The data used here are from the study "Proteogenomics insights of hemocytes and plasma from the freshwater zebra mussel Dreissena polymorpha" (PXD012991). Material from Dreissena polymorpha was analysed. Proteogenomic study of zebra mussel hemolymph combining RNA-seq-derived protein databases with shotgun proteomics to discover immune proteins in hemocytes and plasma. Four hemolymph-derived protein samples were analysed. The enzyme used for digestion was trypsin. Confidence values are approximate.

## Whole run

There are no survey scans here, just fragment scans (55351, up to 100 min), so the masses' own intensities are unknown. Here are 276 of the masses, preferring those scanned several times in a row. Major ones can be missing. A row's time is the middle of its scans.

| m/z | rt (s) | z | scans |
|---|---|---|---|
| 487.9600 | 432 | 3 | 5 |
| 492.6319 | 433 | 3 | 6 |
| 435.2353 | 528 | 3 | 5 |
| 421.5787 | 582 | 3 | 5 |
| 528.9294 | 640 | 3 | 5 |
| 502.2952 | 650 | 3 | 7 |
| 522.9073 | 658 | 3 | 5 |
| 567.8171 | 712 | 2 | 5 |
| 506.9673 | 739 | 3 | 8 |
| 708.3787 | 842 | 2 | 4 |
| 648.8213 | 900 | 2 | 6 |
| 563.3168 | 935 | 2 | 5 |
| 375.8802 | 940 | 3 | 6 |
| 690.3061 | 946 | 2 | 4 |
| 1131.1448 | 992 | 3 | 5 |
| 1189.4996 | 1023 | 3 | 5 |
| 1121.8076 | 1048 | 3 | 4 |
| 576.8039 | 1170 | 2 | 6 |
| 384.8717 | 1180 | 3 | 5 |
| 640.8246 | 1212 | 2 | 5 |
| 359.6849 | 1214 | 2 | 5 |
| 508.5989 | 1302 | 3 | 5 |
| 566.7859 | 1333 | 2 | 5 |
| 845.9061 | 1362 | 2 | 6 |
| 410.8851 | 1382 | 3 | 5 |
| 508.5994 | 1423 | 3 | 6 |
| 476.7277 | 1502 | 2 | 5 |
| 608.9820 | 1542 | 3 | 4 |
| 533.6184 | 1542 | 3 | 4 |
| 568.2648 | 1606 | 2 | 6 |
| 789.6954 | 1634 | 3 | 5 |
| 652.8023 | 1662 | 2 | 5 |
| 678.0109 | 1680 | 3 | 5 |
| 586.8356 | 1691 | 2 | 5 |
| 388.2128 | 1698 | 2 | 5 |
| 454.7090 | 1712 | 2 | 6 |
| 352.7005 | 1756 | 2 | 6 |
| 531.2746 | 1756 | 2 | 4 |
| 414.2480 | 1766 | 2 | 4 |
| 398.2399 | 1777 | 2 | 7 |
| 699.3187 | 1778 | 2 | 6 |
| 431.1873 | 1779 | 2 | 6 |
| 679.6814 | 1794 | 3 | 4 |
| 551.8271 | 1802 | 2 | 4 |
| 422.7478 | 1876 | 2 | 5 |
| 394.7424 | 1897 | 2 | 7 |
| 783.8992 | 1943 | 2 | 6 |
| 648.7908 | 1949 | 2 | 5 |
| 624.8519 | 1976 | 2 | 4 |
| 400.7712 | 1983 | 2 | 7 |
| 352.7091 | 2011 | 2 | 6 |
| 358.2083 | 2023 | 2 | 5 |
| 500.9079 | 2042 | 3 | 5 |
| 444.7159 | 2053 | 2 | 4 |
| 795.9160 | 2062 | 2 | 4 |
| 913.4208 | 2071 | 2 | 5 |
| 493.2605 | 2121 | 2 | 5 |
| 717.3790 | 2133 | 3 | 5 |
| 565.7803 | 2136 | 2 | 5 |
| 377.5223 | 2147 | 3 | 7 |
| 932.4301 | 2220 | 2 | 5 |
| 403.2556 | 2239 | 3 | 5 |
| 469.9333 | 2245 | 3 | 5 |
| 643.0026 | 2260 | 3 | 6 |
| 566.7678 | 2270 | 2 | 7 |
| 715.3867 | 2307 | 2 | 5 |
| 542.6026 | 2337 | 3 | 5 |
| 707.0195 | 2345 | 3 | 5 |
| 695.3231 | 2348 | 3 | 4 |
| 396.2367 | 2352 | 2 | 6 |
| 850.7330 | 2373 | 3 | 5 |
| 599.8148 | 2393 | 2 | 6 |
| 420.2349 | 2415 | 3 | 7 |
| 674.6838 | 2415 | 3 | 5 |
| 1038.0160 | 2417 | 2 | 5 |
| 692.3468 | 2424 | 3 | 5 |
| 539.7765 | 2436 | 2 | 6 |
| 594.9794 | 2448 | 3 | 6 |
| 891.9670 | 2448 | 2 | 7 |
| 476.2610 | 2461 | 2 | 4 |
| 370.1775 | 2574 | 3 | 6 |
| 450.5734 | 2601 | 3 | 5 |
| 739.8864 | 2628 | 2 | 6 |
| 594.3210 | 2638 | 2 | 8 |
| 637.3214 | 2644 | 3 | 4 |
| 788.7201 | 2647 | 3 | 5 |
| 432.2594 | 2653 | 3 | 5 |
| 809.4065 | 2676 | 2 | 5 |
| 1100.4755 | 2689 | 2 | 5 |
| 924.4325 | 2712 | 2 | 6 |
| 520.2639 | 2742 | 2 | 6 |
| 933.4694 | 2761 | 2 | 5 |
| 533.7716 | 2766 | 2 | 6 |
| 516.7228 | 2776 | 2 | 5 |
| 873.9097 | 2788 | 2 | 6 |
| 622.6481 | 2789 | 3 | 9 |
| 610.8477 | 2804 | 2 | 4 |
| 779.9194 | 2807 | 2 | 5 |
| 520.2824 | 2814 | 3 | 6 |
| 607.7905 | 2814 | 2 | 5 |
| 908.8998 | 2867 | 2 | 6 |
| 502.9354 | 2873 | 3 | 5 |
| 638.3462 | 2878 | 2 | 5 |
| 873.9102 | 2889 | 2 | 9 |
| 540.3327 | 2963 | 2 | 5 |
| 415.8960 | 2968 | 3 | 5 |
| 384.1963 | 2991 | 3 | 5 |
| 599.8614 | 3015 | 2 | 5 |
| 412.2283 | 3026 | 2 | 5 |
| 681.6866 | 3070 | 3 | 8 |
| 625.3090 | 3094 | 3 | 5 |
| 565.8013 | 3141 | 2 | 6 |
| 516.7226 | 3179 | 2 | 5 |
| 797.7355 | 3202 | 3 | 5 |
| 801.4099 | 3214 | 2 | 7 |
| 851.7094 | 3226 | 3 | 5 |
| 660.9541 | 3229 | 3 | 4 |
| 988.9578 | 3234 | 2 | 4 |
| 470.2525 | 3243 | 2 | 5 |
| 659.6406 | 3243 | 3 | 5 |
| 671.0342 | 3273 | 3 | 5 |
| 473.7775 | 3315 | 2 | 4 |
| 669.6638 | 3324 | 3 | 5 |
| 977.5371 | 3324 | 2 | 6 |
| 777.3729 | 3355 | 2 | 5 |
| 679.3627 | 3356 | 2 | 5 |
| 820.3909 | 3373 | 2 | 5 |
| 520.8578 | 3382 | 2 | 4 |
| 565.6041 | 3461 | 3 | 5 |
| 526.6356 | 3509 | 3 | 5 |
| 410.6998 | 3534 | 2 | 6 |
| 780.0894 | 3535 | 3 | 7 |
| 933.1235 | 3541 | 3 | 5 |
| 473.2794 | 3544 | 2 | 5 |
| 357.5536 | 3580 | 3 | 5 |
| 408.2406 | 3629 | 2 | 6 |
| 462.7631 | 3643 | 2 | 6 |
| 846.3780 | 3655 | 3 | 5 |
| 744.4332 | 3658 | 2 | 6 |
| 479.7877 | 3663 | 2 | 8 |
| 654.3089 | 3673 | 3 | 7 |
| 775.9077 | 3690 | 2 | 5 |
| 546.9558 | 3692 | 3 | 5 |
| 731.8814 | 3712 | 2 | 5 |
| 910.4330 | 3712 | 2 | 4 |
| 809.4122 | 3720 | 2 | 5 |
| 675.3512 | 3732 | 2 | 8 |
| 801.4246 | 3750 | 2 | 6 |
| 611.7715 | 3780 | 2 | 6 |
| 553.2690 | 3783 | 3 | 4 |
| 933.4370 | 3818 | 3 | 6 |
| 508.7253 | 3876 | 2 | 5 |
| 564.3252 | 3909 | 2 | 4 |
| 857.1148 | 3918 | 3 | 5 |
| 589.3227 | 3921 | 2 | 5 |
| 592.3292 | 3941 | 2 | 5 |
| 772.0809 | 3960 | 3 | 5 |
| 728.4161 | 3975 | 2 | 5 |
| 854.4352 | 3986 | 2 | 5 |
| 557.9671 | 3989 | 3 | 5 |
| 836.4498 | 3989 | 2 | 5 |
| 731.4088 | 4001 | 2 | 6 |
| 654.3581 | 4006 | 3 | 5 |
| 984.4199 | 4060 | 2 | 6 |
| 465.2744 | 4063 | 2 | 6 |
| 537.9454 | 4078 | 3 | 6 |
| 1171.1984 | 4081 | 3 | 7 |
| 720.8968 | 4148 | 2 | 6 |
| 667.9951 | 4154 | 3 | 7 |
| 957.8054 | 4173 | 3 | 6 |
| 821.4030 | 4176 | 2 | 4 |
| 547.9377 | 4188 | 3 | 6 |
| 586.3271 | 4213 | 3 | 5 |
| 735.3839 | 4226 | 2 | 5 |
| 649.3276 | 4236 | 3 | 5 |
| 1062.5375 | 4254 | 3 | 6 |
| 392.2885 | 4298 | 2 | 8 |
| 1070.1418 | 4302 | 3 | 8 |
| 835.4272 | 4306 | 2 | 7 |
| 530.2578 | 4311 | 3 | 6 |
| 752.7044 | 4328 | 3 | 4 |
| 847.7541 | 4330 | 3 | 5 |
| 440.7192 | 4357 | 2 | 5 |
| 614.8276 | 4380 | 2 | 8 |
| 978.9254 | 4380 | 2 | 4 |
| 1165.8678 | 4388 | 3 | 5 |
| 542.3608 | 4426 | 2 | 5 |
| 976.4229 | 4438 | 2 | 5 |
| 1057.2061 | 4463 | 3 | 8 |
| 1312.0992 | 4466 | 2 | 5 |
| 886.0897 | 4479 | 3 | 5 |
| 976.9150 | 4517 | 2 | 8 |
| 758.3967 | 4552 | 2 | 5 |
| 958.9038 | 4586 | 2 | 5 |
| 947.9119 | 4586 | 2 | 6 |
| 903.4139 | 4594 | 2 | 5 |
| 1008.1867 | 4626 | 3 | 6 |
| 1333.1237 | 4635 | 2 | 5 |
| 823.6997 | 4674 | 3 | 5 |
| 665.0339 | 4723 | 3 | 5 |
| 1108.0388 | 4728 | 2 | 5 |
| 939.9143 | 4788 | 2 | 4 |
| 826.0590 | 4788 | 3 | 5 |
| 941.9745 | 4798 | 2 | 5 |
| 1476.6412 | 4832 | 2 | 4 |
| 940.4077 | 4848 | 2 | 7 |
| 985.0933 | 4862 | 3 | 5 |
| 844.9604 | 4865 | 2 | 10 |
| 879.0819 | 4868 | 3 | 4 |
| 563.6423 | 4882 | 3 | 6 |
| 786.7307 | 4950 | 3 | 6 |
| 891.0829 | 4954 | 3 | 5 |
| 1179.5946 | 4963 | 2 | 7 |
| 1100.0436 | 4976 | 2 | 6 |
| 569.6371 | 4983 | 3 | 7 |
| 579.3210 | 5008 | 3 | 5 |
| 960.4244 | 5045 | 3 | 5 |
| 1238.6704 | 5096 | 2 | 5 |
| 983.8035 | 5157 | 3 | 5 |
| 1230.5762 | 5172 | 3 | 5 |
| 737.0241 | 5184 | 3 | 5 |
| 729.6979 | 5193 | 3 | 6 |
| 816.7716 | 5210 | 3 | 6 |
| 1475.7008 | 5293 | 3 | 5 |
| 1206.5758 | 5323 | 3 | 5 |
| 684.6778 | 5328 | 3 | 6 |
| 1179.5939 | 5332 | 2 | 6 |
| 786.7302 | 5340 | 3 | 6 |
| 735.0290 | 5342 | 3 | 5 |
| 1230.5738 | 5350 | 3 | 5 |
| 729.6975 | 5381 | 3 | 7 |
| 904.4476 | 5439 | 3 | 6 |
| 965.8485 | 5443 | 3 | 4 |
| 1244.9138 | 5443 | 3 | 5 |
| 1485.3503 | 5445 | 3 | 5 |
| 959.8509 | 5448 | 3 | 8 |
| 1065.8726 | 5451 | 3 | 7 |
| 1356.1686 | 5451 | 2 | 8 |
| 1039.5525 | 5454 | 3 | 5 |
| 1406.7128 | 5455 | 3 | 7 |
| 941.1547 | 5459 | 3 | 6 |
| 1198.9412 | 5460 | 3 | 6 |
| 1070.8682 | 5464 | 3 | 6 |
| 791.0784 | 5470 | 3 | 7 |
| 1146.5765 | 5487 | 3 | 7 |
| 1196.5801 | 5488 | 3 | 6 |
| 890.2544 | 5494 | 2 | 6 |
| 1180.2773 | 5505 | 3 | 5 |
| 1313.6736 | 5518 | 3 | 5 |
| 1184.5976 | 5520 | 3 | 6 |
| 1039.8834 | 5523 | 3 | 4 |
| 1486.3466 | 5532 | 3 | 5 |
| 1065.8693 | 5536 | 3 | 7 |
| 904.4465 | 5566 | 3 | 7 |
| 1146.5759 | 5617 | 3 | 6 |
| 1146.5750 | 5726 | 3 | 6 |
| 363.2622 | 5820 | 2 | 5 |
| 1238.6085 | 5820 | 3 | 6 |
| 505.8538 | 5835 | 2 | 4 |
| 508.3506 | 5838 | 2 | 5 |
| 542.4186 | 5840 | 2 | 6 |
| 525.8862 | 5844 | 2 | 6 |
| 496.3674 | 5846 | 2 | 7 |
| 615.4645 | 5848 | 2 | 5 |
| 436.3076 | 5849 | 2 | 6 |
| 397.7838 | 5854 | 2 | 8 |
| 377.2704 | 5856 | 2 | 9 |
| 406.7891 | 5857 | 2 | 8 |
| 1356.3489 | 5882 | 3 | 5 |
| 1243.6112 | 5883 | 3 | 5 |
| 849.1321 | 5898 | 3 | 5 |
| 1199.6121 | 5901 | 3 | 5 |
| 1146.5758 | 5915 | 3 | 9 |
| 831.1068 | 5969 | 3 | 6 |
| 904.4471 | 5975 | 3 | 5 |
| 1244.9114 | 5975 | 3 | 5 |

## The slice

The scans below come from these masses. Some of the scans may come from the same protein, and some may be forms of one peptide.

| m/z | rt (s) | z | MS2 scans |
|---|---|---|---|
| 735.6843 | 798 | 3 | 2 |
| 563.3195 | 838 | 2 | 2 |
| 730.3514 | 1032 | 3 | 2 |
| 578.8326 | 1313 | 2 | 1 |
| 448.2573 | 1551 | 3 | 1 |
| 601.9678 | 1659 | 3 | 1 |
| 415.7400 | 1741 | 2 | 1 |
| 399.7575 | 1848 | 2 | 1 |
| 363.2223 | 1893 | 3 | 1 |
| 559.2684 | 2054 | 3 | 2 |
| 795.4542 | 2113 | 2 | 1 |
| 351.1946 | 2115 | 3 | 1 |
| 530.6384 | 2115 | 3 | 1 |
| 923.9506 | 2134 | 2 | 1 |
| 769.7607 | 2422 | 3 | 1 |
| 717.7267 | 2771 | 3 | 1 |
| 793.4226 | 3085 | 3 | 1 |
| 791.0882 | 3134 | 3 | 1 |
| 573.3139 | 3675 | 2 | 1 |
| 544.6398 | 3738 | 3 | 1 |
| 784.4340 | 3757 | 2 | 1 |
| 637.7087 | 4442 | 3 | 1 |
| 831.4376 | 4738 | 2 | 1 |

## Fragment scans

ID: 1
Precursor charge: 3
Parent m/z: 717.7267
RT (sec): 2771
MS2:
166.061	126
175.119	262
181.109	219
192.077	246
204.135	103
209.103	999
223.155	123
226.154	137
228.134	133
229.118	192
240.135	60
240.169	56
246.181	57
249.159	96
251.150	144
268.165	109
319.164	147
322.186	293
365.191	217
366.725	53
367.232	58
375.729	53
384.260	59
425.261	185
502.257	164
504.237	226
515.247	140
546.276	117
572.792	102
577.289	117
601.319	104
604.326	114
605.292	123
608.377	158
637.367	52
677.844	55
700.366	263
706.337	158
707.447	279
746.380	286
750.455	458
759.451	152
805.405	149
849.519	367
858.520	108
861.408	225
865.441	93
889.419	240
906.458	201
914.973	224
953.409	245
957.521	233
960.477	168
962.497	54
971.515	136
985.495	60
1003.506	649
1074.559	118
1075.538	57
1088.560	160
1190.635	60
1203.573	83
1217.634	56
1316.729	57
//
Peak annotations: 1003.51 -> y9; 750.46 -> b8; 849.52 -> b9; 889.42 -> y8-NH3; 906.46 -> y8; 425.26 -> b9²⁺; 502.26 -> y9²⁺; 706.34 -> y6; 608.38 -> int PKPATL; 805.41 -> y7; 577.29 -> y5; 1203.57 -> y11; 985.50 -> y9-H2O; 240.14 -> b3; 366.73 -> b8-H2O²⁺; 375.73 -> b8²⁺; 637.37 -> b7
Potential peptides:
1. AAPKPATLVVEAPTVENTSQK (very high, 99%)
Source protein: FHA domain-containing protein (DPMN_065973, A0A9D3YWY0)

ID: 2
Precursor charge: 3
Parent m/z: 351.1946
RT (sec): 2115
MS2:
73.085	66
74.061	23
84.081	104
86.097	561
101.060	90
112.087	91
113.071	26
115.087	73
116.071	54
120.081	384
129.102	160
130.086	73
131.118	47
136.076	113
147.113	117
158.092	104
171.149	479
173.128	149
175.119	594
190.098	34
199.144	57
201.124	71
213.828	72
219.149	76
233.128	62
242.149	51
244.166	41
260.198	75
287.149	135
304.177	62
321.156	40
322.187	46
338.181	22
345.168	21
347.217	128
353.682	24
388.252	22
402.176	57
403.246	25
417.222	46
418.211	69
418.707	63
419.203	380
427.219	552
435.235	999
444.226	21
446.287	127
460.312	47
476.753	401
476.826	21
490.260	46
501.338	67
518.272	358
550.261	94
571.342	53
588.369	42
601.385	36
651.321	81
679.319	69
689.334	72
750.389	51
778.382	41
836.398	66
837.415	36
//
Peak annotations: 435.24 -> y3; 175.12 -> y1; 427.22 -> y6²⁺; 171.15 -> a2; 476.75 -> y7²⁺; 120.08 -> imm. F; 419.20 -> int FRD; 518.27 -> int VFRD; 136.08 -> imm. Y; 158.09 -> y1-NH3; 550.26 -> y4; 112.09 -> imm. R-NH3; 689.33 -> y5-NH3; 418.21 -> y3-NH3; 836.40 -> y6-NH3; 418.71 -> y6-NH3²⁺; 304.18 -> int FR; 199.14 -> b2; 417.22 -> y3-H2O; 321.16 -> y2-NH3; 403.25 -> int VFR; 353.68 -> y5²⁺; 338.18 -> y2; 345.17 -> y5-NH3²⁺
Potential peptides:
1. VVFRDPYR (very high, 99%)
Source protein: Large ribosomal subunit protein uL2 (DPMN_139097, A0A9D4G8E8)

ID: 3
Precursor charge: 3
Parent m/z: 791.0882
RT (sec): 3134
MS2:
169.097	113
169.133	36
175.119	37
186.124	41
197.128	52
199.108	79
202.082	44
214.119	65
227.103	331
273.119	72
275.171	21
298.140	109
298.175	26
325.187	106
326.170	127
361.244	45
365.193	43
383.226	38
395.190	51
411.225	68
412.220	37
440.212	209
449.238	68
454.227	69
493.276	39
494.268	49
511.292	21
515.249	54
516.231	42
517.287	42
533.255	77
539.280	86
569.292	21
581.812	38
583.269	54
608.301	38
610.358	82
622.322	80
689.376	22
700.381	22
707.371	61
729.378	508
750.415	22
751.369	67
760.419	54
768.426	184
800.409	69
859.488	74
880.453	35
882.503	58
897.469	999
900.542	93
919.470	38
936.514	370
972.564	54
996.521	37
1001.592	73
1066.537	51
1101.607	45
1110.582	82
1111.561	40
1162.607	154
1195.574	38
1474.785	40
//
Peak annotations: 897.47 -> y8; 729.38 -> y6; 936.51 -> b10; 227.10 -> int PE; 440.21 -> int PEVN; 768.43 -> b8; 1162.61 -> b12; 326.17 -> int PEV; 169.10 -> int AP; 298.14 -> int APE; 325.19 -> int PVQ; 539.28 -> int PEVNV; 610.36 -> b6; 1110.58 -> y10; 622.32 -> int PAPVQE; 199.11 -> int PE-CO; 533.26 -> y4; 454.23 -> int PVQE; 800.41 -> y7; 449.24 -> y8²⁺; 411.23 -> int PEAI; 214.12 -> int VN; 583.27 -> int PVQEE; 515.25 -> y4-H2O; 197.13 -> int VP; 395.19 -> int PAPE; 365.19 -> y6²⁺; 516.23 -> y4-NH3; 517.29 -> b11²⁺; 186.12 -> int VN-CO; 1474.79 -> b15; 493.28 -> int PAPVQ; 608.30 -> int PAPEVN; 581.81 -> b12²⁺; 169.13 -> int VP-CO; 880.45 -> y8-NH3; 750.42 -> b8-H2O; 569.29 -> int PEAISA
Potential peptides:
1. KAPEAISAPAPEVNVPAPVQEEK (very high, 99%)
Source protein: FHA domain-containing protein (DPMN_065973, A0A9D3YWY0)

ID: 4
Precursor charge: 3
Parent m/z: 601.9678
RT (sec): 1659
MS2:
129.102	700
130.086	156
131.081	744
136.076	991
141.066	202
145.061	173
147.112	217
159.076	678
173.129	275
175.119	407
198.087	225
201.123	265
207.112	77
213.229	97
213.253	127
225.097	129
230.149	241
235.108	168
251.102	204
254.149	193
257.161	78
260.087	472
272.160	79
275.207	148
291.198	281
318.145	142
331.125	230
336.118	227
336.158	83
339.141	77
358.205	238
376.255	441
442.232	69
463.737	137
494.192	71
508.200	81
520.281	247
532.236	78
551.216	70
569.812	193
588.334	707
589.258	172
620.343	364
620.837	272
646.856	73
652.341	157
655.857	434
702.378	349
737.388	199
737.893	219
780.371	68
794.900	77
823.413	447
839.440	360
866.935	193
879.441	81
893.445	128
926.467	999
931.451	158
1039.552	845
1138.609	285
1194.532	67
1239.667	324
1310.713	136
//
Peak annotations: 926.47 -> y8; 136.08 -> imm. Y; 1039.55 -> y9; 131.08 -> a2; 588.33 -> y5; 129.10 -> y1-H2O; 159.08 -> b2; 260.09 -> int SGD; 823.41 -> y15²⁺; 376.26 -> y3; 655.86 -> y12²⁺; 620.34 -> y11²⁺; 839.44 -> y7; 702.38 -> y6; 1239.67 -> y11; 173.13 -> int TV-CO; 201.12 -> int TV; 520.28 -> y9²⁺; 230.15 -> int TK; 331.13 -> b4; 336.12 -> int GDY; 198.09 -> b3-H2O; 737.89 -> y13²⁺ isotope; 147.11 -> y1; 141.07 -> b2-H2O; 737.39 -> y13²⁺; 569.81 -> y10²⁺; 254.15 -> int ATV-H2O; 866.94 -> y16²⁺; 145.06 -> int SG; 235.11 -> int YA; 130.09 -> y1-NH3; 275.21 -> y2; 318.15 -> int YAT-H2O; 463.74 -> y8²⁺; 1310.71 -> y12; 225.10 -> int SH; 336.16 -> int YAT; 272.16 -> int ATV; 339.14 -> int SHN; 794.90 -> y14²⁺; 207.11 -> int YA-CO; 646.86 -> y12-H2O²⁺; 494.19 -> b5; 442.23 -> int PDTK
Potential peptides:
1. ASGDYATVISHNPDTKK (very high, 99%)
Source protein: Large ribosomal subunit protein uL2 (DPMN_139097, A0A9D4G8E8)

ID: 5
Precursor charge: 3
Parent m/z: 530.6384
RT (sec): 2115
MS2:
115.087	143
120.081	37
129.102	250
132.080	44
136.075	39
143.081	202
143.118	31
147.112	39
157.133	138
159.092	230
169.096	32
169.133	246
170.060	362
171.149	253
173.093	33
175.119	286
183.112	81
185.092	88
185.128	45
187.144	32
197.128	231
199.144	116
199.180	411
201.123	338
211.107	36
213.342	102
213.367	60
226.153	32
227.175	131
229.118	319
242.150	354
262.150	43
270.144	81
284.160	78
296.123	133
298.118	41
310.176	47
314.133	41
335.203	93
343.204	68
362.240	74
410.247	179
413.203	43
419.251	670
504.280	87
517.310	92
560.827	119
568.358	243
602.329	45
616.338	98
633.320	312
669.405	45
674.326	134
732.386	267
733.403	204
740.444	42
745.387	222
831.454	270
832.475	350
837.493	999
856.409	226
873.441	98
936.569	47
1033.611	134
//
Peak annotations: 837.49 -> y8; 419.25 -> y8²⁺; 242.15 -> b3; 175.12 -> y1; 568.36 -> y5; 143.08 -> b2; 410.25 -> y8-H2O²⁺; 115.09 -> a2; 1033.61 -> y10; 296.12 -> int ESP-H2O; 560.83 -> y11²⁺; 616.34 -> y12-H2O²⁺; 335.20 -> y6²⁺; 517.31 -> y10²⁺; 270.14 -> int PAT; 284.16 -> int SPV; 343.20 -> y3; 936.57 -> y9; 669.41 -> y6; 413.20 -> int VESP; 740.44 -> y7; 314.13 -> int ESP
Potential peptides:
1. AAVVESPVPATPKPAR (very high, 99%)
Source protein: FHA domain-containing protein (DPMN_065973, A0A9D3YWY0)

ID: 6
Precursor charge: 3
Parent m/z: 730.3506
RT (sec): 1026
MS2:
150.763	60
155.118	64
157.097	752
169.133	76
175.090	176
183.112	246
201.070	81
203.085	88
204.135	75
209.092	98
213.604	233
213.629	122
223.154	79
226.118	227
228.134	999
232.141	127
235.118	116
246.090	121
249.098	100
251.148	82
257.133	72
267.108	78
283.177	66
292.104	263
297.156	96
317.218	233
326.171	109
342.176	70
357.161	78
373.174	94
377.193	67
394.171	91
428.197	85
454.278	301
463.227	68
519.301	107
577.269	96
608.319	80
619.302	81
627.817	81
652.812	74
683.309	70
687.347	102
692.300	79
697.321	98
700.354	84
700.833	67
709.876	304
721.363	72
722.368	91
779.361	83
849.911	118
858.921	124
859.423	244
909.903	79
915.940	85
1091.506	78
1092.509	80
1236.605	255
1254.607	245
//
Peak annotations: 228.13 -> b3; 157.10 -> b2; 454.28 -> y4; 1254.61 -> y12; 859.42 -> y16²⁺ isotope; 317.22 -> y3; 858.92 -> y16²⁺; 849.91 -> y16-H2O²⁺; 326.17 -> int PVE; 915.94 -> y17²⁺; 619.30 -> y12-NH3²⁺; 204.14 -> y2; 463.23 -> int PVEH
Potential peptides:
1. GVAMNPVEHPHGGGNH[+15.9949]QHIGK (very low, 15%)
2. GVAMNPVEHPH[+15.9949]GGGNHQHIGK (very low, 15%)
3. GVAMNPVEHP[+15.9949]HGGGNHQHIGK (very low, 10%)
4. anything else (low, 60%)
Same sequence; the site is what is uncertain.
Source protein: Large ribosomal subunit protein uL2 (DPMN_139097, A0A9D4G8E8), if the peptide is right

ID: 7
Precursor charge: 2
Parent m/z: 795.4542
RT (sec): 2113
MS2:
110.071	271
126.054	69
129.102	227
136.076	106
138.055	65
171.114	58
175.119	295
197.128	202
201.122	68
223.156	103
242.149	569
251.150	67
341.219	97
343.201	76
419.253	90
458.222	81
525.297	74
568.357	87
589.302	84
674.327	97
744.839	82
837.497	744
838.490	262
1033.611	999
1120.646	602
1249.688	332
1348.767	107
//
Same neutral mass as scan 5, in a different charge state and at about the same time. Shared peaks include that scan's b3, y1, y5, y8, y8²⁺ and y10.
Peak annotations: 1033.61 -> y10; 837.50 -> y8; 1120.65 -> y11; 242.15 -> b3; 1249.69 -> y12; 175.12 -> y1; 197.13 -> int PV; 1348.77 -> y13; 341.22 -> b4; 419.25 -> y8²⁺; 568.36 -> y5; 171.11 -> int AV
Potential peptides:
1. AAVVESPVPATPKPAR (high, 90%)
Source protein: FHA domain-containing protein (DPMN_065973, A0A9D3YWY0)

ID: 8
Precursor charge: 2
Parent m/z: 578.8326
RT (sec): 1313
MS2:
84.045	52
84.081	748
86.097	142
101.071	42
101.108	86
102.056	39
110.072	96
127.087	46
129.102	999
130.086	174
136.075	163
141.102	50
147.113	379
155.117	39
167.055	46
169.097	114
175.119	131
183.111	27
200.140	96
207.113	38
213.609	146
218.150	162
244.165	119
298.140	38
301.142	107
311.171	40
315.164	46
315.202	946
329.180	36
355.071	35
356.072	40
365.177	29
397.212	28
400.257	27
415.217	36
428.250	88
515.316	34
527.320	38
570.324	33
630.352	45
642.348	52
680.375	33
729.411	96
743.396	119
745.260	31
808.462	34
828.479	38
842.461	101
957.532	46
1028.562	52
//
Peak annotations: 129.10 -> y1-H2O; 315.20 -> y3; 84.08 -> imm. K-NH3; 147.11 -> y1; 130.09 -> y1-NH3; 218.15 -> y2; 743.40 -> b7; 169.10 -> int PA; 842.46 -> b8; 729.41 -> y7; 200.14 -> b2; 428.25 -> b4; 101.11 -> a1; 642.35 -> b6; 1028.56 -> y10; 84.05 -> imm. E-H2O; 141.10 -> int PA-CO; 957.53 -> y9; 630.35 -> y6; 311.17 -> b3-H2O; 102.06 -> imm. E; 527.32 -> b5; 828.48 -> y8; 415.22 -> int VVDT; 329.18 -> b3; 515.32 -> y5; 570.32 -> precursor-NH3²⁺; 400.26 -> a4; 183.11 -> b2-NH3
Potential peptides:
1. KAEVVDTVPAK (very high, 99%)
Source protein: FHA domain-containing protein (DPMN_065973, A0A9D3YWY0)

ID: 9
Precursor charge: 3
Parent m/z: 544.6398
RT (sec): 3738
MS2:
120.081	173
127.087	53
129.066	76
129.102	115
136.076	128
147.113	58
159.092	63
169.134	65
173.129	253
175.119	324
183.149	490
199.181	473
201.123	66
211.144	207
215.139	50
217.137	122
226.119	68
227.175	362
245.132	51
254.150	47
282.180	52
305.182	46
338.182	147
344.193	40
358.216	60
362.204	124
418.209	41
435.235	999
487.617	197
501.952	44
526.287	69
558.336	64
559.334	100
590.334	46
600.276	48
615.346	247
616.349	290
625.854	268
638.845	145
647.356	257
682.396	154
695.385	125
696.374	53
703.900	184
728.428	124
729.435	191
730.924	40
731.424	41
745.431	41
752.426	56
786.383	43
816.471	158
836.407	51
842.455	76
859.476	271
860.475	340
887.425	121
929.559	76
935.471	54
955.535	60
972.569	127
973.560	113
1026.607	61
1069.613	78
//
Compared with scan 2, this peptide measures about 580.34 Da heavier. Recurring here: that scan's y1, y2 and y3.
Peak annotations: 435.24 -> y3; 175.12 -> y1; 647.36 -> y10²⁺; 703.90 -> y11²⁺; 120.08 -> imm. F; 338.18 -> y2; 638.85 -> y10-NH3²⁺; 136.08 -> imm. Y; 695.39 -> y11-NH3²⁺; 129.07 -> b2; 526.29 -> y8²⁺; 226.12 -> b3; 752.43 -> y12²⁺; 935.47 -> y7-NH3; 282.18 -> int APL; 836.41 -> y6-NH3; 590.33 -> b11-H2O²⁺; 501.95 -> y12³⁺; 418.21 -> y3-NH3
Potential peptides:
1. GAPLAK[+43.0058]VVFRDPYR (low, 60%)
2. anything else (low, 40%)
Source protein: Large ribosomal subunit protein uL2 (DPMN_139097, A0A9D4G8E8), if the peptide is right

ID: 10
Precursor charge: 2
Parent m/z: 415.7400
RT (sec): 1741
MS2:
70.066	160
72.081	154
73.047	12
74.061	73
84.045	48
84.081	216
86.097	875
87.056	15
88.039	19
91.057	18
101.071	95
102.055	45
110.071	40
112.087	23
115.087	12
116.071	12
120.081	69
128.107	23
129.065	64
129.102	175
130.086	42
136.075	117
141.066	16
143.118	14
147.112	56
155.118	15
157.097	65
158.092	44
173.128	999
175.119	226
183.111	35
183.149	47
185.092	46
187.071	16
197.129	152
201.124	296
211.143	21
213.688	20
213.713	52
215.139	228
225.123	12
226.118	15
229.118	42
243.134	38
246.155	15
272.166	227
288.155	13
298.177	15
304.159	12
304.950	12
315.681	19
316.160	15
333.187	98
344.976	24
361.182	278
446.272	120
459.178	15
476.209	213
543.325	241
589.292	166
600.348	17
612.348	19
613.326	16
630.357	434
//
Peak annotations: 173.13 -> a2; 86.10 -> imm. L/I; 630.36 -> y6; 201.12 -> b2; 543.33 -> y5; 272.17 -> y5²⁺; 175.12 -> y1; 70.07 -> imm. P; 72.08 -> imm. V; 446.27 -> y4; 333.19 -> y3; 74.06 -> a1; 157.10 -> int SP-CO; 183.15 -> int PL-CO; 185.09 -> int SP; 158.09 -> y1-NH3; 183.11 -> b2-H2O; 112.09 -> imm. R-NH3; 211.14 -> int PL; 315.68 -> y6²⁺; 612.35 -> y6-H2O; 613.33 -> y6-NH3; 316.16 -> y3-NH3; 246.16 -> y2; 298.18 -> int SPL; 288.16 -> b3
Potential peptides:
1. TVSPLSAR (very high, 99%)
Source protein: FHA domain-containing protein (DPMN_065973, A0A9D3YWY0)

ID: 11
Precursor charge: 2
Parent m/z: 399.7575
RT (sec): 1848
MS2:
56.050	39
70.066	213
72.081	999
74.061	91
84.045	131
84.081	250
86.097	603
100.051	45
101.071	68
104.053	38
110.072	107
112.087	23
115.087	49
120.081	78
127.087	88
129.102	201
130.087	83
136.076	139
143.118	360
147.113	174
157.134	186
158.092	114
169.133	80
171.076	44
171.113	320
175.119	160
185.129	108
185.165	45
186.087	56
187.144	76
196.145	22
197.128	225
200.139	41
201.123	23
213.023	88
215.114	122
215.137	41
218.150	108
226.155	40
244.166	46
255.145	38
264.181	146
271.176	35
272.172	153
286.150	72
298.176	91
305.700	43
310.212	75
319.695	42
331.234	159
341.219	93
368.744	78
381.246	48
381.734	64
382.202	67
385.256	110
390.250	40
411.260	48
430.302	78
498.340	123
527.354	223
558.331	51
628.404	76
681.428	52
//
Peak annotations: 72.08 -> imm. V; 86.10 -> imm. L/I; 143.12 -> a2; 171.11 -> b2; 84.08 -> imm. K-NH3; 197.13 -> int PV; 527.35 -> y5; 70.07 -> imm. P; 129.10 -> y1-H2O; 157.13 -> int IA-CO; 147.11 -> y1; 331.23 -> y3; 264.18 -> y5²⁺; 185.13 -> int IA; 218.15 -> y2; 341.22 -> y7-H2O²⁺; 298.18 -> int TPV; 74.06 -> imm. T; 130.09 -> y1-NH3; 169.13 -> int PV-CO; 430.30 -> y4; 628.40 -> y6; 310.21 -> int PVI; 681.43 -> y7-H2O; 411.26 -> int TPVI; 244.17 -> a3; 305.70 -> y6-H2O²⁺; 200.14 -> y2-H2O; 201.12 -> y2-NH3
Potential peptides:
1. VATPVIAK (very high, 99%)
Source protein: FHA domain-containing protein (DPMN_065973, A0A9D3YWY0)

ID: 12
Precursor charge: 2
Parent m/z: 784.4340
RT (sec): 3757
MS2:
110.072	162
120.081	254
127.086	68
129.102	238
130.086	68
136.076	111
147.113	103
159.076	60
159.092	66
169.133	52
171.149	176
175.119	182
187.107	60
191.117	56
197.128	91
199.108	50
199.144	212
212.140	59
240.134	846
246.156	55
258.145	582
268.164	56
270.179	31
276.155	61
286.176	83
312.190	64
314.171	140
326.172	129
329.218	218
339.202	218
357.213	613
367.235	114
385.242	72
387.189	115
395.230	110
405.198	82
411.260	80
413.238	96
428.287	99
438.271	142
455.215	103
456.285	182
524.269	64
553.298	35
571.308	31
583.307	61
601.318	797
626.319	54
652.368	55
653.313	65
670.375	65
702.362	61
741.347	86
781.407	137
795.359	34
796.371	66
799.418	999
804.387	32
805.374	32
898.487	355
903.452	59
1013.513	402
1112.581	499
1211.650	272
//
Peak annotations: 799.42 -> y7; 240.13 -> b3-H2O; 601.32 -> y5; 357.21 -> b4; 258.15 -> b3; 1112.58 -> y10; 1013.51 -> y9; 898.49 -> y8; 1211.65 -> y11; 129.10 -> y1-H2O; 339.20 -> b4-H2O; 329.22 -> a4; 199.14 -> int VV; 456.29 -> b5; 171.15 -> int VV-CO; 438.27 -> b5-H2O; 314.17 -> int VVD; 781.41 -> y7-H2O; 326.17 -> int PVE; 387.19 -> y3-H2O; 395.23 -> int VPTP; 147.11 -> y1; 455.22 -> int PVEE; 428.29 -> a5; 413.24 -> int VVVD; 197.13 -> int VP; 286.18 -> int SVV; 405.20 -> y3; 385.24 -> int SVVV; 130.09 -> y1-NH3; 653.31 -> int PTPVEE; 670.38 -> b7; 524.27 -> int PTPVE; 583.31 -> y5-H2O; 702.36 -> y6; 276.16 -> y2; 187.11 -> int SV; 159.08 -> b2; 268.16 -> int SVV-H2O; 652.37 -> b7-H2O; 169.13 -> int VP-CO; 199.11 -> int PT
Potential peptides:
1. ASVVVVDVPTPVEEK (very high, 99%)
Source protein: FHA domain-containing protein (DPMN_065973, A0A9D3YWY0)

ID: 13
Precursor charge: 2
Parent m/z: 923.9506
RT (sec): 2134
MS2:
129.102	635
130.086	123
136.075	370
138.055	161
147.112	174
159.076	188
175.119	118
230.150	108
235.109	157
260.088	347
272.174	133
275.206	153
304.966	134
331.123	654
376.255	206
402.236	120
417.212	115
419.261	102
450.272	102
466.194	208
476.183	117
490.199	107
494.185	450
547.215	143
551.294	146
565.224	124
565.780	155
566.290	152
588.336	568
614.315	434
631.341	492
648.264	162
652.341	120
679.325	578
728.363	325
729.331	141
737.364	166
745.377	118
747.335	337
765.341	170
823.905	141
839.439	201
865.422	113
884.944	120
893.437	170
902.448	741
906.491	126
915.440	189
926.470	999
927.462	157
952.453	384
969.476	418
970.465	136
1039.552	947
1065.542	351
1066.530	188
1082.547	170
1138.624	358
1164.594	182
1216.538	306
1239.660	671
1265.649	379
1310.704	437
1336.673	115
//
Peak annotations: 331.12 -> b4; 129.10 -> y1-H2O; 631.34 -> y5; 494.19 -> b5; 614.32 -> y5-NH3; 969.48 -> y8; 952.45 -> y8-NH3; 1265.65 -> y11-NH3; 136.08 -> imm. Y; 1065.54 -> y9-NH3; 260.09 -> int SGD; 747.34 -> b8-H2O; 728.36 -> y6-NH3; 1216.54 -> b12; 466.19 -> a5; 915.44 -> precursor-NH3²⁺; 159.08 -> b2; 1164.59 -> y10-NH3; 147.11 -> y1; 1082.55 -> y9; 765.34 -> b8; 648.26 -> b7-H2O; 235.11 -> int YA; 547.22 -> b6-H2O; 565.22 -> b6; 130.09 -> y1-NH3; 402.24 -> y3-NH3; 745.38 -> y6; 476.18 -> b5-H2O; 1336.67 -> y12-NH3; 865.42 -> y7-NH3; 419.26 -> y3
Potential peptides:
1. ASGDYATVISHNPDTK[+43.0058]K (very low, 30%)
2. anything else (moderate, 70%)
Source protein: Large ribosomal subunit protein uL2 (DPMN_139097, A0A9D4G8E8), if the peptide is right

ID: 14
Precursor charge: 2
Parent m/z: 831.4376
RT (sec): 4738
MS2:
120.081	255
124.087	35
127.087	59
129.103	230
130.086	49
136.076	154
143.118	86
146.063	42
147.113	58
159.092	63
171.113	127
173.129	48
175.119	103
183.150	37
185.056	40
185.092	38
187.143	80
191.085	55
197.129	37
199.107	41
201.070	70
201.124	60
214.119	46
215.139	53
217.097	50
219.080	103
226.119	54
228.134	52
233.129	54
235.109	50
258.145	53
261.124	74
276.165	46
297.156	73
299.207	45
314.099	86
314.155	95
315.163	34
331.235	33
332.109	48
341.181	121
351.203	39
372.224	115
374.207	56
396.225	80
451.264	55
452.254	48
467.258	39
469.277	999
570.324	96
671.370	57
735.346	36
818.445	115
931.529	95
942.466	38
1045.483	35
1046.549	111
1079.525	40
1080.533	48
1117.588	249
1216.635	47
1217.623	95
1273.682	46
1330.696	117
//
Peak annotations: 469.28 -> y4; 120.08 -> imm. F; 1117.59 -> y10; 129.10 -> y1-H2O; 171.11 -> int LG; 1330.70 -> y13; 372.22 -> y3; 818.45 -> y7; 1046.55 -> y9; 219.08 -> b2; 570.32 -> y5; 931.53 -> y8; 314.16 -> b3-H2O; 143.12 -> int LG-CO; 201.07 -> b2-H2O; 201.12 -> int SL; 147.11 -> y1; 671.37 -> y6; 191.09 -> a2; 451.26 -> y4-H2O; 226.12 -> int PQ; 258.15 -> y2-NH3; 228.13 -> int LGG; 130.09 -> y1-NH3; 173.13 -> int SL-CO; 452.25 -> y4-NH3; 214.12 -> int GGV; 1273.68 -> y12; 199.11 -> int TP
Potential peptides:
1. MSLGGVADLFTTPPQK (high, 90%)
Source protein: FHA domain-containing protein (DPMN_065973, A0A9D3YWY0)

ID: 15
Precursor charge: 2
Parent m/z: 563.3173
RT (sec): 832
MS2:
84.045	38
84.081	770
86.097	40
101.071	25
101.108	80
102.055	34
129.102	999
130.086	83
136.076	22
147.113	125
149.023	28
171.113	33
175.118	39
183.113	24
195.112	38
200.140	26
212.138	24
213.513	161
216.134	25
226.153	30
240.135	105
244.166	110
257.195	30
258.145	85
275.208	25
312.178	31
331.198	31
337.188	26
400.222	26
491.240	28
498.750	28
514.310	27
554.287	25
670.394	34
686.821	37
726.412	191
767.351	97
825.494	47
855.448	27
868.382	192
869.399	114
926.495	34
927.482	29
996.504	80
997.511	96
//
Peak annotations: 129.10 -> y1-H2O; 84.08 -> imm. K-NH3; 726.41 -> y8; 147.11 -> y1; 244.17 -> y2; 130.09 -> y1-NH3; 101.11 -> a1; 84.05 -> imm. E-H2O; 926.50 -> y10; 102.06 -> imm. E; 331.20 -> y3; 855.45 -> y9; 400.22 -> b4; 200.14 -> b2; 554.29 -> b6; 183.11 -> b2-NH3
Potential peptides:
1. KAAEPGVAASPK (very high, 99%)
Source protein: FHA domain-containing protein (DPMN_065973, A0A9D3YWY0)

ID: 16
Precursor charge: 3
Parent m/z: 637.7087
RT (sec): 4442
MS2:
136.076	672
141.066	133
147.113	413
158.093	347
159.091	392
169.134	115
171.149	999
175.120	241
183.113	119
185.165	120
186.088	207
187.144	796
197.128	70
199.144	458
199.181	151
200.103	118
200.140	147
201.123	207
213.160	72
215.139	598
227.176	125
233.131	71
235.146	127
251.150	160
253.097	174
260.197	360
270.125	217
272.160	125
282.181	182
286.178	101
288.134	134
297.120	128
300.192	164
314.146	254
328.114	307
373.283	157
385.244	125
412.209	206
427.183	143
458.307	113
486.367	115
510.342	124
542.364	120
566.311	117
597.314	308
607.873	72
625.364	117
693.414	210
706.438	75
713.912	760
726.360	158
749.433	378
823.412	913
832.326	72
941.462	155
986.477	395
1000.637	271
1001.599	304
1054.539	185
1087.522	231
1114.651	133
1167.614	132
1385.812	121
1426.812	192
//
Peak annotations: 147.11 -> y1; 260.20 -> y2; 158.09 -> a2; 314.15 -> b3; 693.41 -> y12²⁺; 186.09 -> b2; 1114.65 -> y9; 297.12 -> b3-NH3; 510.34 -> y4; 1385.81 -> y12; 625.36 -> y5
Potential peptides:
1. NAQVLTGLLTFKDLHLK (high, 90%)
Source protein: Uncharacterized protein (DPMN_117622, A0A9D4GFA0)
Likely also present: VVTLAPDDVSDKAIILLK, charge 3, m/z 637.38; its peaks: 199.14 -> b2; 300.19 -> b3; 373.28 -> y3; 486.37 -> y4; 1000.64 -> y9; 1426.81 -> y13

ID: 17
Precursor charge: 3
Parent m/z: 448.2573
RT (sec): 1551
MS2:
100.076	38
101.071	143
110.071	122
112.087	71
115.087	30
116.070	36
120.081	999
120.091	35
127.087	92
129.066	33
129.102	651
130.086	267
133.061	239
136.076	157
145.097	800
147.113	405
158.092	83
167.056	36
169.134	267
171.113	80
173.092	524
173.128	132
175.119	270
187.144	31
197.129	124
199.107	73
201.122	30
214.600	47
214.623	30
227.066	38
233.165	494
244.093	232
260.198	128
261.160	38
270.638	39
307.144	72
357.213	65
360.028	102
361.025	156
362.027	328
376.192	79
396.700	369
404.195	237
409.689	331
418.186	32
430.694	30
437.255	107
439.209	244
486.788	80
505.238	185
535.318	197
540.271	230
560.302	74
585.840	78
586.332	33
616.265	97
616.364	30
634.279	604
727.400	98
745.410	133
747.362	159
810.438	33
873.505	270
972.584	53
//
Peak annotations: 145.10 -> a2; 129.10 -> y1-H2O; 173.09 -> b2; 147.11 -> y1; 873.51 -> y7; 130.09 -> y1-NH3; 535.32 -> y9²⁺; 101.07 -> imm. Q; 745.41 -> y6; 260.20 -> y2; 437.26 -> y7²⁺; 727.40 -> b7; 486.79 -> y8²⁺; 585.84 -> y10²⁺; 357.21 -> y9³⁺; 972.58 -> y8; 616.36 -> y5
Potential peptides:
1. TATPVKEQEVIK (very high, 99%)
Source protein: FHA domain-containing protein (DPMN_065973, A0A9D3YWY0)

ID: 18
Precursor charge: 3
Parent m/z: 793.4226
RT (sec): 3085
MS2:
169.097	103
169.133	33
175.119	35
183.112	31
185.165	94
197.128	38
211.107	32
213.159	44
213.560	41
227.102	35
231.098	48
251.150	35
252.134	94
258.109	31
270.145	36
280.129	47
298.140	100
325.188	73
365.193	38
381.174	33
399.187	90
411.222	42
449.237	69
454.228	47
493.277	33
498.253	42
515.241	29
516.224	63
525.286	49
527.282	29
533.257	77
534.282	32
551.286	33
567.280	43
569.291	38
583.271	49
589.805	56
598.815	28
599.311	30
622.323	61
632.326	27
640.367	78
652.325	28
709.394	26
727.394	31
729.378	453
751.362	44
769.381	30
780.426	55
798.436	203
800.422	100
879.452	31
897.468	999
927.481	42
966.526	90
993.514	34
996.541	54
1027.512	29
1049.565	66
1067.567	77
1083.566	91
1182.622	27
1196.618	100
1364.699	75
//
Peak annotations: 897.47 -> y8; 729.38 -> y6; 798.44 -> b8; 169.10 -> int AP; 298.14 -> int PEA; 1196.62 -> b12; 800.42 -> y7; 252.13 -> int PAT-H2O; 1083.57 -> y10; 966.53 -> b10; 399.19 -> int TPEA; 640.37 -> b6; 1067.57 -> b11; 533.26 -> y4; 1364.70 -> b14-H2O; 325.19 -> int PVQ; 449.24 -> y8²⁺; 1049.57 -> b11-H2O; 516.22 -> y4-NH3; 622.32 -> int PAPVQE; 589.81 -> b12-H2O²⁺; 780.43 -> b8-H2O; 996.54 -> y9; 525.29 -> b11-H2O²⁺; 583.27 -> int PVQEE; 231.10 -> int TE; 454.23 -> int PVQE; 280.13 -> int PEA-H2O; 498.25 -> int PEAIS; 411.22 -> int PEAI; 197.13 -> int VP; 365.19 -> y6²⁺; 569.29 -> int PEAISA; 270.15 -> int PAT; 227.10 -> int PE; 493.28 -> int PAPVQ; 169.13 -> int VP-CO; 258.11 -> int QE; 727.39 -> b7; 879.45 -> y8-H2O; 515.24 -> y4-H2O; 527.28 -> b5; 598.82 -> b12²⁺; 632.33 -> y5; 709.39 -> b7-H2O
Potential peptides:
1. KTPEAISAPATEVSVPAPVQEEK (very high, 99%)
Source protein: FHA domain-containing protein (DPMN_065973, A0A9D3YWY0)

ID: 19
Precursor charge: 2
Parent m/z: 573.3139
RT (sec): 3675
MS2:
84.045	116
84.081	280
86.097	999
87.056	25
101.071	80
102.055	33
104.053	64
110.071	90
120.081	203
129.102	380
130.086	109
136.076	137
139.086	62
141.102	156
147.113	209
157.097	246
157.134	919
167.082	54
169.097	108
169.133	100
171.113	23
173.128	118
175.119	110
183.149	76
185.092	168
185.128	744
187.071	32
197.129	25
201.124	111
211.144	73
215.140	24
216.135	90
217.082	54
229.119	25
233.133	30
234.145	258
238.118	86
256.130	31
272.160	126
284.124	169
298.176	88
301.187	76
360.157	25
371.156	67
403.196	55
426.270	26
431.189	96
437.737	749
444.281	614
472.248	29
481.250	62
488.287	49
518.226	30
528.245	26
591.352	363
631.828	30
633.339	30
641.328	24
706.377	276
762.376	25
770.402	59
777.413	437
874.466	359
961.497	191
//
Peak annotations: 86.10 -> imm. L/I; 157.13 -> a2; 437.74 -> y8²⁺; 185.13 -> b2; 444.28 -> y4; 777.41 -> y7; 129.10 -> y1-H2O; 591.35 -> y5; 874.47 -> y8; 84.08 -> imm. K-NH3; 706.38 -> y6; 234.15 -> y2; 157.10 -> int SP-CO; 147.11 -> y1; 120.08 -> imm. F; 961.50 -> y9; 284.12 -> int PAD; 185.09 -> int SP; 141.10 -> int PA-CO; 272.16 -> b3; 173.13 -> int LS-CO; 201.12 -> int LS; 130.09 -> y1-NH3; 169.10 -> int PA; 431.19 -> int PADF; 216.14 -> y2-H2O; 298.18 -> int LSP; 238.12 -> int SPA-H2O; 183.15 -> int PL-CO; 211.14 -> int PL; 371.16 -> int SPAD; 481.25 -> y9²⁺; 167.08 -> int SP-H2O; 187.07 -> int AD; 256.13 -> int SPA; 472.25 -> y9-H2O²⁺; 528.25 -> int PADFP; 426.27 -> y4-H2O; 360.16 -> int DFP; 641.33 -> int PADFPL
Potential peptides:
1. ALSPADFPLSK (very high, 99%)
Source protein: FHA domain-containing protein (DPMN_065973, A0A9D3YWY0)

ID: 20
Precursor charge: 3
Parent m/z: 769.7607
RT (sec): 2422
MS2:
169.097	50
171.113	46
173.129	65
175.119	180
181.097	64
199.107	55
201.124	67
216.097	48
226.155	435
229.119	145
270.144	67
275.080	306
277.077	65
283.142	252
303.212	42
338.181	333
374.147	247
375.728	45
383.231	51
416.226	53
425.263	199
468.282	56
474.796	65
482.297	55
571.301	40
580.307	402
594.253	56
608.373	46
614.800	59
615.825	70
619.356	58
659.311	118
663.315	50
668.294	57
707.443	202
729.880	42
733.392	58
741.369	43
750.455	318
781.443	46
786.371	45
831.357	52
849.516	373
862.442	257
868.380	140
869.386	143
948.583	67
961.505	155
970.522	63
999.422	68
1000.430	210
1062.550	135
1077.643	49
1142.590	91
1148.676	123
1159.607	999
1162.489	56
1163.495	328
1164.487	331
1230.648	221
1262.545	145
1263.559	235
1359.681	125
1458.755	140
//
Relative to scan 1, this peptide measures about 156.10 Da heavier. The peaks in common include scan 1's b8, b8²⁺, b9 and b9²⁺. Moved by the same mass: scan 1's y5 to 733.39 (y6 here), y6 to 862.44 (y7 here), y7 to 961.51 (y8 here), y8 to 1062.55 (y9 here), y9 to 1159.61 (y10 here).
Peak annotations: 1159.61 -> y10; 226.16 -> int PK; 580.31 -> y10²⁺; 849.52 -> b9; 750.46 -> b8; 862.44 -> y7; 1230.65 -> y11; 425.26 -> b9²⁺; 175.12 -> y1; 961.51 -> y8; 229.12 -> int VE; 1458.76 -> y13; 1062.55 -> y9; 1359.68 -> y12; 1148.68 -> b12; 1142.59 -> y10-NH3; 615.83 -> y11²⁺; 201.12 -> int TV; 270.14 -> int PAT; 948.58 -> b10; 474.80 -> b10²⁺; 173.13 -> int TV-CO; 181.10 -> int PT-H2O; 970.52 -> y18²⁺; 733.39 -> y6; 619.36 -> y5; 482.30 -> int PATLV; 199.11 -> int PT; 383.23 -> int PATL; 169.10 -> int AP; 1077.64 -> b11; 216.10 -> int NT; 608.37 -> int PKPATL; 171.11 -> int PT-CO; 375.73 -> b8²⁺; 729.88 -> y13²⁺; 303.21 -> y2; 571.30 -> y10-H2O²⁺
Potential peptides:
1. AAPKPATLVVEAPTVENTSQKR (very high, 99%)
Source protein: FHA domain-containing protein (DPMN_065973, A0A9D3YWY0)
Likely also present: NC[+57.0215]VYMAESQDYR, charge 2, m/z 768.32; its peaks: 275.08 -> b2; 338.18 -> y2; 374.15 -> b3; 668.29 -> y5; 868.38 -> y7; 999.42 -> y8; 1162.49 -> y9

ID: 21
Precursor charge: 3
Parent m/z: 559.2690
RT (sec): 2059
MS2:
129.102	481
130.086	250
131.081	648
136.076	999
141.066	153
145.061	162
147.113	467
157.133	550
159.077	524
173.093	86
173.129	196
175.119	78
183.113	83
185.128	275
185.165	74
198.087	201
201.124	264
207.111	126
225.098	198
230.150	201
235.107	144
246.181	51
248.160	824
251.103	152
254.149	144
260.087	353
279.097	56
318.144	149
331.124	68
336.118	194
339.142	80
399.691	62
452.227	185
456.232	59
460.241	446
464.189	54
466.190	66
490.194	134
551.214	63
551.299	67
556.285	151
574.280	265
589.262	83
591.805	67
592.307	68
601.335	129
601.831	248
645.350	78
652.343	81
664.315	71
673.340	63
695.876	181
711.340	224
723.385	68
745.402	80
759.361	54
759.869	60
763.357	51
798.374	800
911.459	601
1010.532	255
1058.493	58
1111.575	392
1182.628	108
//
Against scan 4, this peptide measures about 128.10 Da lighter. Shared peaks include scan 4's b2, b4 and y1. Moved by the same mass: that scan's y3 to 248.16 (y2 here), y5 to 460.24 (y4 here), y6 to 574.28 (y5 here), y7 to 711.34 (y6 here), y8 to 798.37 (y7 here).
Peak annotations: 136.08 -> imm. Y; 248.16 -> y2; 798.37 -> y7; 131.08 -> a2; 911.46 -> y8; 159.08 -> b2; 129.10 -> y1-H2O; 147.11 -> y1; 460.24 -> y4; 1111.58 -> y10; 260.09 -> int SGD; 574.28 -> y5; 201.12 -> int TV; 1010.53 -> y9; 130.09 -> y1-NH3; 711.34 -> y6; 230.15 -> y2-H2O; 198.09 -> b3-H2O; 225.10 -> int SH; 173.13 -> int TV-CO; 336.12 -> int GDY; 452.23 -> int ISHN; 145.06 -> int SG; 141.07 -> b2-H2O; 251.10 -> int DY-CO; 556.29 -> y10²⁺; 235.11 -> int YA; 207.11 -> int YA-CO; 173.09 -> y3-H2O²⁺; 183.11 -> int TV-H2O; 339.14 -> int SHN; 331.12 -> b4; 592.31 -> y11²⁺ isotope; 591.81 -> y11²⁺; 673.34 -> y12²⁺; 399.69 -> y7²⁺; 759.87 -> y14²⁺ isotope; 456.23 -> y8²⁺; 279.10 -> int DY; 759.36 -> y14²⁺; 464.19 -> int HNPD
Potential peptides:
1. ASGDYATVISHNPDTK (very high, 99%)
Source protein: Large ribosomal subunit protein uL2 (DPMN_139097, A0A9D4G8E8)

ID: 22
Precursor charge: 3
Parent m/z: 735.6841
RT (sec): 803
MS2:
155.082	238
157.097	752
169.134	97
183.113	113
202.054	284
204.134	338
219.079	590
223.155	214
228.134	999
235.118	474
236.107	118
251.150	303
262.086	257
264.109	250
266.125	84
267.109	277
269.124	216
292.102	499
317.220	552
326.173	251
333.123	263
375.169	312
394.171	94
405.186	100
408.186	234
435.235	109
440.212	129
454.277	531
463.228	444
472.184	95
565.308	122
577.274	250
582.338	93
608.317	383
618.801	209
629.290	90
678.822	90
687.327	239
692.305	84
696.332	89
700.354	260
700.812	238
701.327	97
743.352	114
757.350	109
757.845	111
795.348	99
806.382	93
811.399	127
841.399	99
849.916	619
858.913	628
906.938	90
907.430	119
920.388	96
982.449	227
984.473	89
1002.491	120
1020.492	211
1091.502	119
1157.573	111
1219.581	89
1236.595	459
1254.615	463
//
Peak annotations: 228.13 -> b3; 157.10 -> b2; 858.91 -> y16²⁺; 849.92 -> y16-H2O²⁺; 317.22 -> y3; 454.28 -> y4; 1254.62 -> y12; 463.23 -> int PVEH; 204.13 -> y2; 375.17 -> b4; 333.12 -> int AM[+15.9949]N; 326.17 -> int PVE; 1020.49 -> y10; 440.21 -> int NPVE; 565.31 -> y5-NH3; 907.43 -> y17-NH3²⁺; 1157.57 -> y11; 472.18 -> b5-NH3; 582.34 -> y5; 678.82 -> b14²⁺; 906.94 -> y17-H2O²⁺; 696.33 -> y13²⁺
Potential peptides:
1. GVAM[+15.9949]NPVEHPHGGGNH[+15.9949]QHIGK (moderate, 65%)
2. anything else (very low, 35%)
Source protein: Large ribosomal subunit protein uL2 (DPMN_139097, A0A9D4G8E8), if the peptide is right

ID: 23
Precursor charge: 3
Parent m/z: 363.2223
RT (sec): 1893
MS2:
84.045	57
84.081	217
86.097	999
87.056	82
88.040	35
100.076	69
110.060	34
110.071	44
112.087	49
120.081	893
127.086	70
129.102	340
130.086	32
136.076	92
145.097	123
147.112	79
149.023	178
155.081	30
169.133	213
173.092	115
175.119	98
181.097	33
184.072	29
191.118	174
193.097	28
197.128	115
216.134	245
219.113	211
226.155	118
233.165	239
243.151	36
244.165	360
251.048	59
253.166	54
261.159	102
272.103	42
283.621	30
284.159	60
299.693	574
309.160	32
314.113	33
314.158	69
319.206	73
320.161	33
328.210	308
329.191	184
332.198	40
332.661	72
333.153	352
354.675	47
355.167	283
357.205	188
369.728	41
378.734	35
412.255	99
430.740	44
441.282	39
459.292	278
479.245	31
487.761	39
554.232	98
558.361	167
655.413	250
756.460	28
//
Peak annotations: 86.10 -> imm. L/I; 120.08 -> imm. F; 244.17 -> y2; 129.10 -> y1-H2O; 328.21 -> y6²⁺; 459.29 -> y4; 655.41 -> y6; 216.13 -> int SK; 233.17 -> a2; 84.08 -> imm. K-NH3; 169.13 -> int PV-CO; 219.11 -> int FA; 191.12 -> int FA-CO; 558.36 -> y5; 145.10 -> int AT-CO; 226.16 -> y2-H2O; 197.13 -> int PV; 173.09 -> int AT; 261.16 -> b2; 412.26 -> int PVSK; 147.11 -> y1; 319.21 -> y6-H2O²⁺; 284.16 -> int PVS; 369.73 -> y7-H2O²⁺; 332.20 -> b3; 441.28 -> y4-H2O; 243.15 -> b2-H2O; 378.73 -> y7²⁺; 320.16 -> int FAT; 130.09 -> y1-NH3; 155.08 -> int AT-H2O; 756.46 -> y7
Potential peptides:
1. LFATPVSKPK (very high, 99%)
Source protein: FHA domain-containing protein (DPMN_065973, A0A9D3YWY0)

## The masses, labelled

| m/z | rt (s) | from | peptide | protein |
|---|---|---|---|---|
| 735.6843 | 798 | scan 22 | GVAM[+15.9949]NPVEHPHGGGNH[+15.9949]QHIGK (uncertain) | Large ribosomal subunit protein uL2 (A0A9D4G8E8), if the peptide is right |
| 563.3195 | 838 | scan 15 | KAAEPGVAASPK | FHA domain-containing protein (A0A9D3YWY0) |
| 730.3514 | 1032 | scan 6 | GVAMNPVEHPHGGGNH[+15.9949]QHIGK (only a guess) | Large ribosomal subunit protein uL2 (A0A9D4G8E8), if the peptide is right |
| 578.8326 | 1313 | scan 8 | KAEVVDTVPAK | FHA domain-containing protein (A0A9D3YWY0) |
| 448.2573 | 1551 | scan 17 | TATPVKEQEVIK | FHA domain-containing protein (A0A9D3YWY0) |
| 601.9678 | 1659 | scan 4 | ASGDYATVISHNPDTKK | Large ribosomal subunit protein uL2 (A0A9D4G8E8) |
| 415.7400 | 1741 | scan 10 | TVSPLSAR | FHA domain-containing protein (A0A9D3YWY0) |
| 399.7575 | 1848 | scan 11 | VATPVIAK | FHA domain-containing protein (A0A9D3YWY0) |
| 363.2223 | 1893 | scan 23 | LFATPVSKPK | FHA domain-containing protein (A0A9D3YWY0) |
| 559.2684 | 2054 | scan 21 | ASGDYATVISHNPDTK | Large ribosomal subunit protein uL2 (A0A9D4G8E8) |
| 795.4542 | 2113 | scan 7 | AAVVESPVPATPKPAR | FHA domain-containing protein (A0A9D3YWY0) |
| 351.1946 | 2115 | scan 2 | VVFRDPYR | Large ribosomal subunit protein uL2 (A0A9D4G8E8) |
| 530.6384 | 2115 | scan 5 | AAVVESPVPATPKPAR | FHA domain-containing protein (A0A9D3YWY0) |
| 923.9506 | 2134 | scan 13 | ASGDYATVISHNPDTK[+43.0058]K (only a guess) | Large ribosomal subunit protein uL2 (A0A9D4G8E8), if the peptide is right |
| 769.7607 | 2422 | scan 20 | AAPKPATLVVEAPTVENTSQKR | FHA domain-containing protein (A0A9D3YWY0) |
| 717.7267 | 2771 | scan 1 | AAPKPATLVVEAPTVENTSQK | FHA domain-containing protein (A0A9D3YWY0) |
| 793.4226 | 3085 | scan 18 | KTPEAISAPATEVSVPAPVQEEK | FHA domain-containing protein (A0A9D3YWY0) |
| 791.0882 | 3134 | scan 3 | KAPEAISAPAPEVNVPAPVQEEK | FHA domain-containing protein (A0A9D3YWY0) |
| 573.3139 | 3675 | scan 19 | ALSPADFPLSK | FHA domain-containing protein (A0A9D3YWY0) |
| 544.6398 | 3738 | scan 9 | GAPLAK[+43.0058]VVFRDPYR (uncertain) | Large ribosomal subunit protein uL2 (A0A9D4G8E8), if the peptide is right |
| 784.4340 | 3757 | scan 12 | ASVVVVDVPTPVEEK | FHA domain-containing protein (A0A9D3YWY0) |
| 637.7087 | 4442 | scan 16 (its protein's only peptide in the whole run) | NAQVLTGLLTFKDLHLK | Uncharacterized protein (A0A9D4GFA0) (rests on one peptide) |
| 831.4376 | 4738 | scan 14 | MSLGGVADLFTTPPQK | FHA domain-containing protein (A0A9D3YWY0) |

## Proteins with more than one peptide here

- Scans 1, 3, 5, 7, 8, 10, 11, 12, 14, 15, 17, 18, 19, 20 and 23: 14 peptides of FHA domain-containing protein (DPMN_065973, A0A9D3YWY0). These scans cover residues 1071-1086, 1182-1191, 1213-1220, 1225-1235, 1245-1260, 1356-1370, 1414-1436, 1485-1515, 1670-1681, 1699-1731 and 1805-1816 of its 1868 residues.
- Scans 2, 4 and 21: 3 peptides of Large ribosomal subunit protein uL2 (DPMN_139097, A0A9D4G8E8). These scans cover residues 61-68 and 129-145 of its 259 residues. Scans 6, 9, 13 and 22 may belong here too.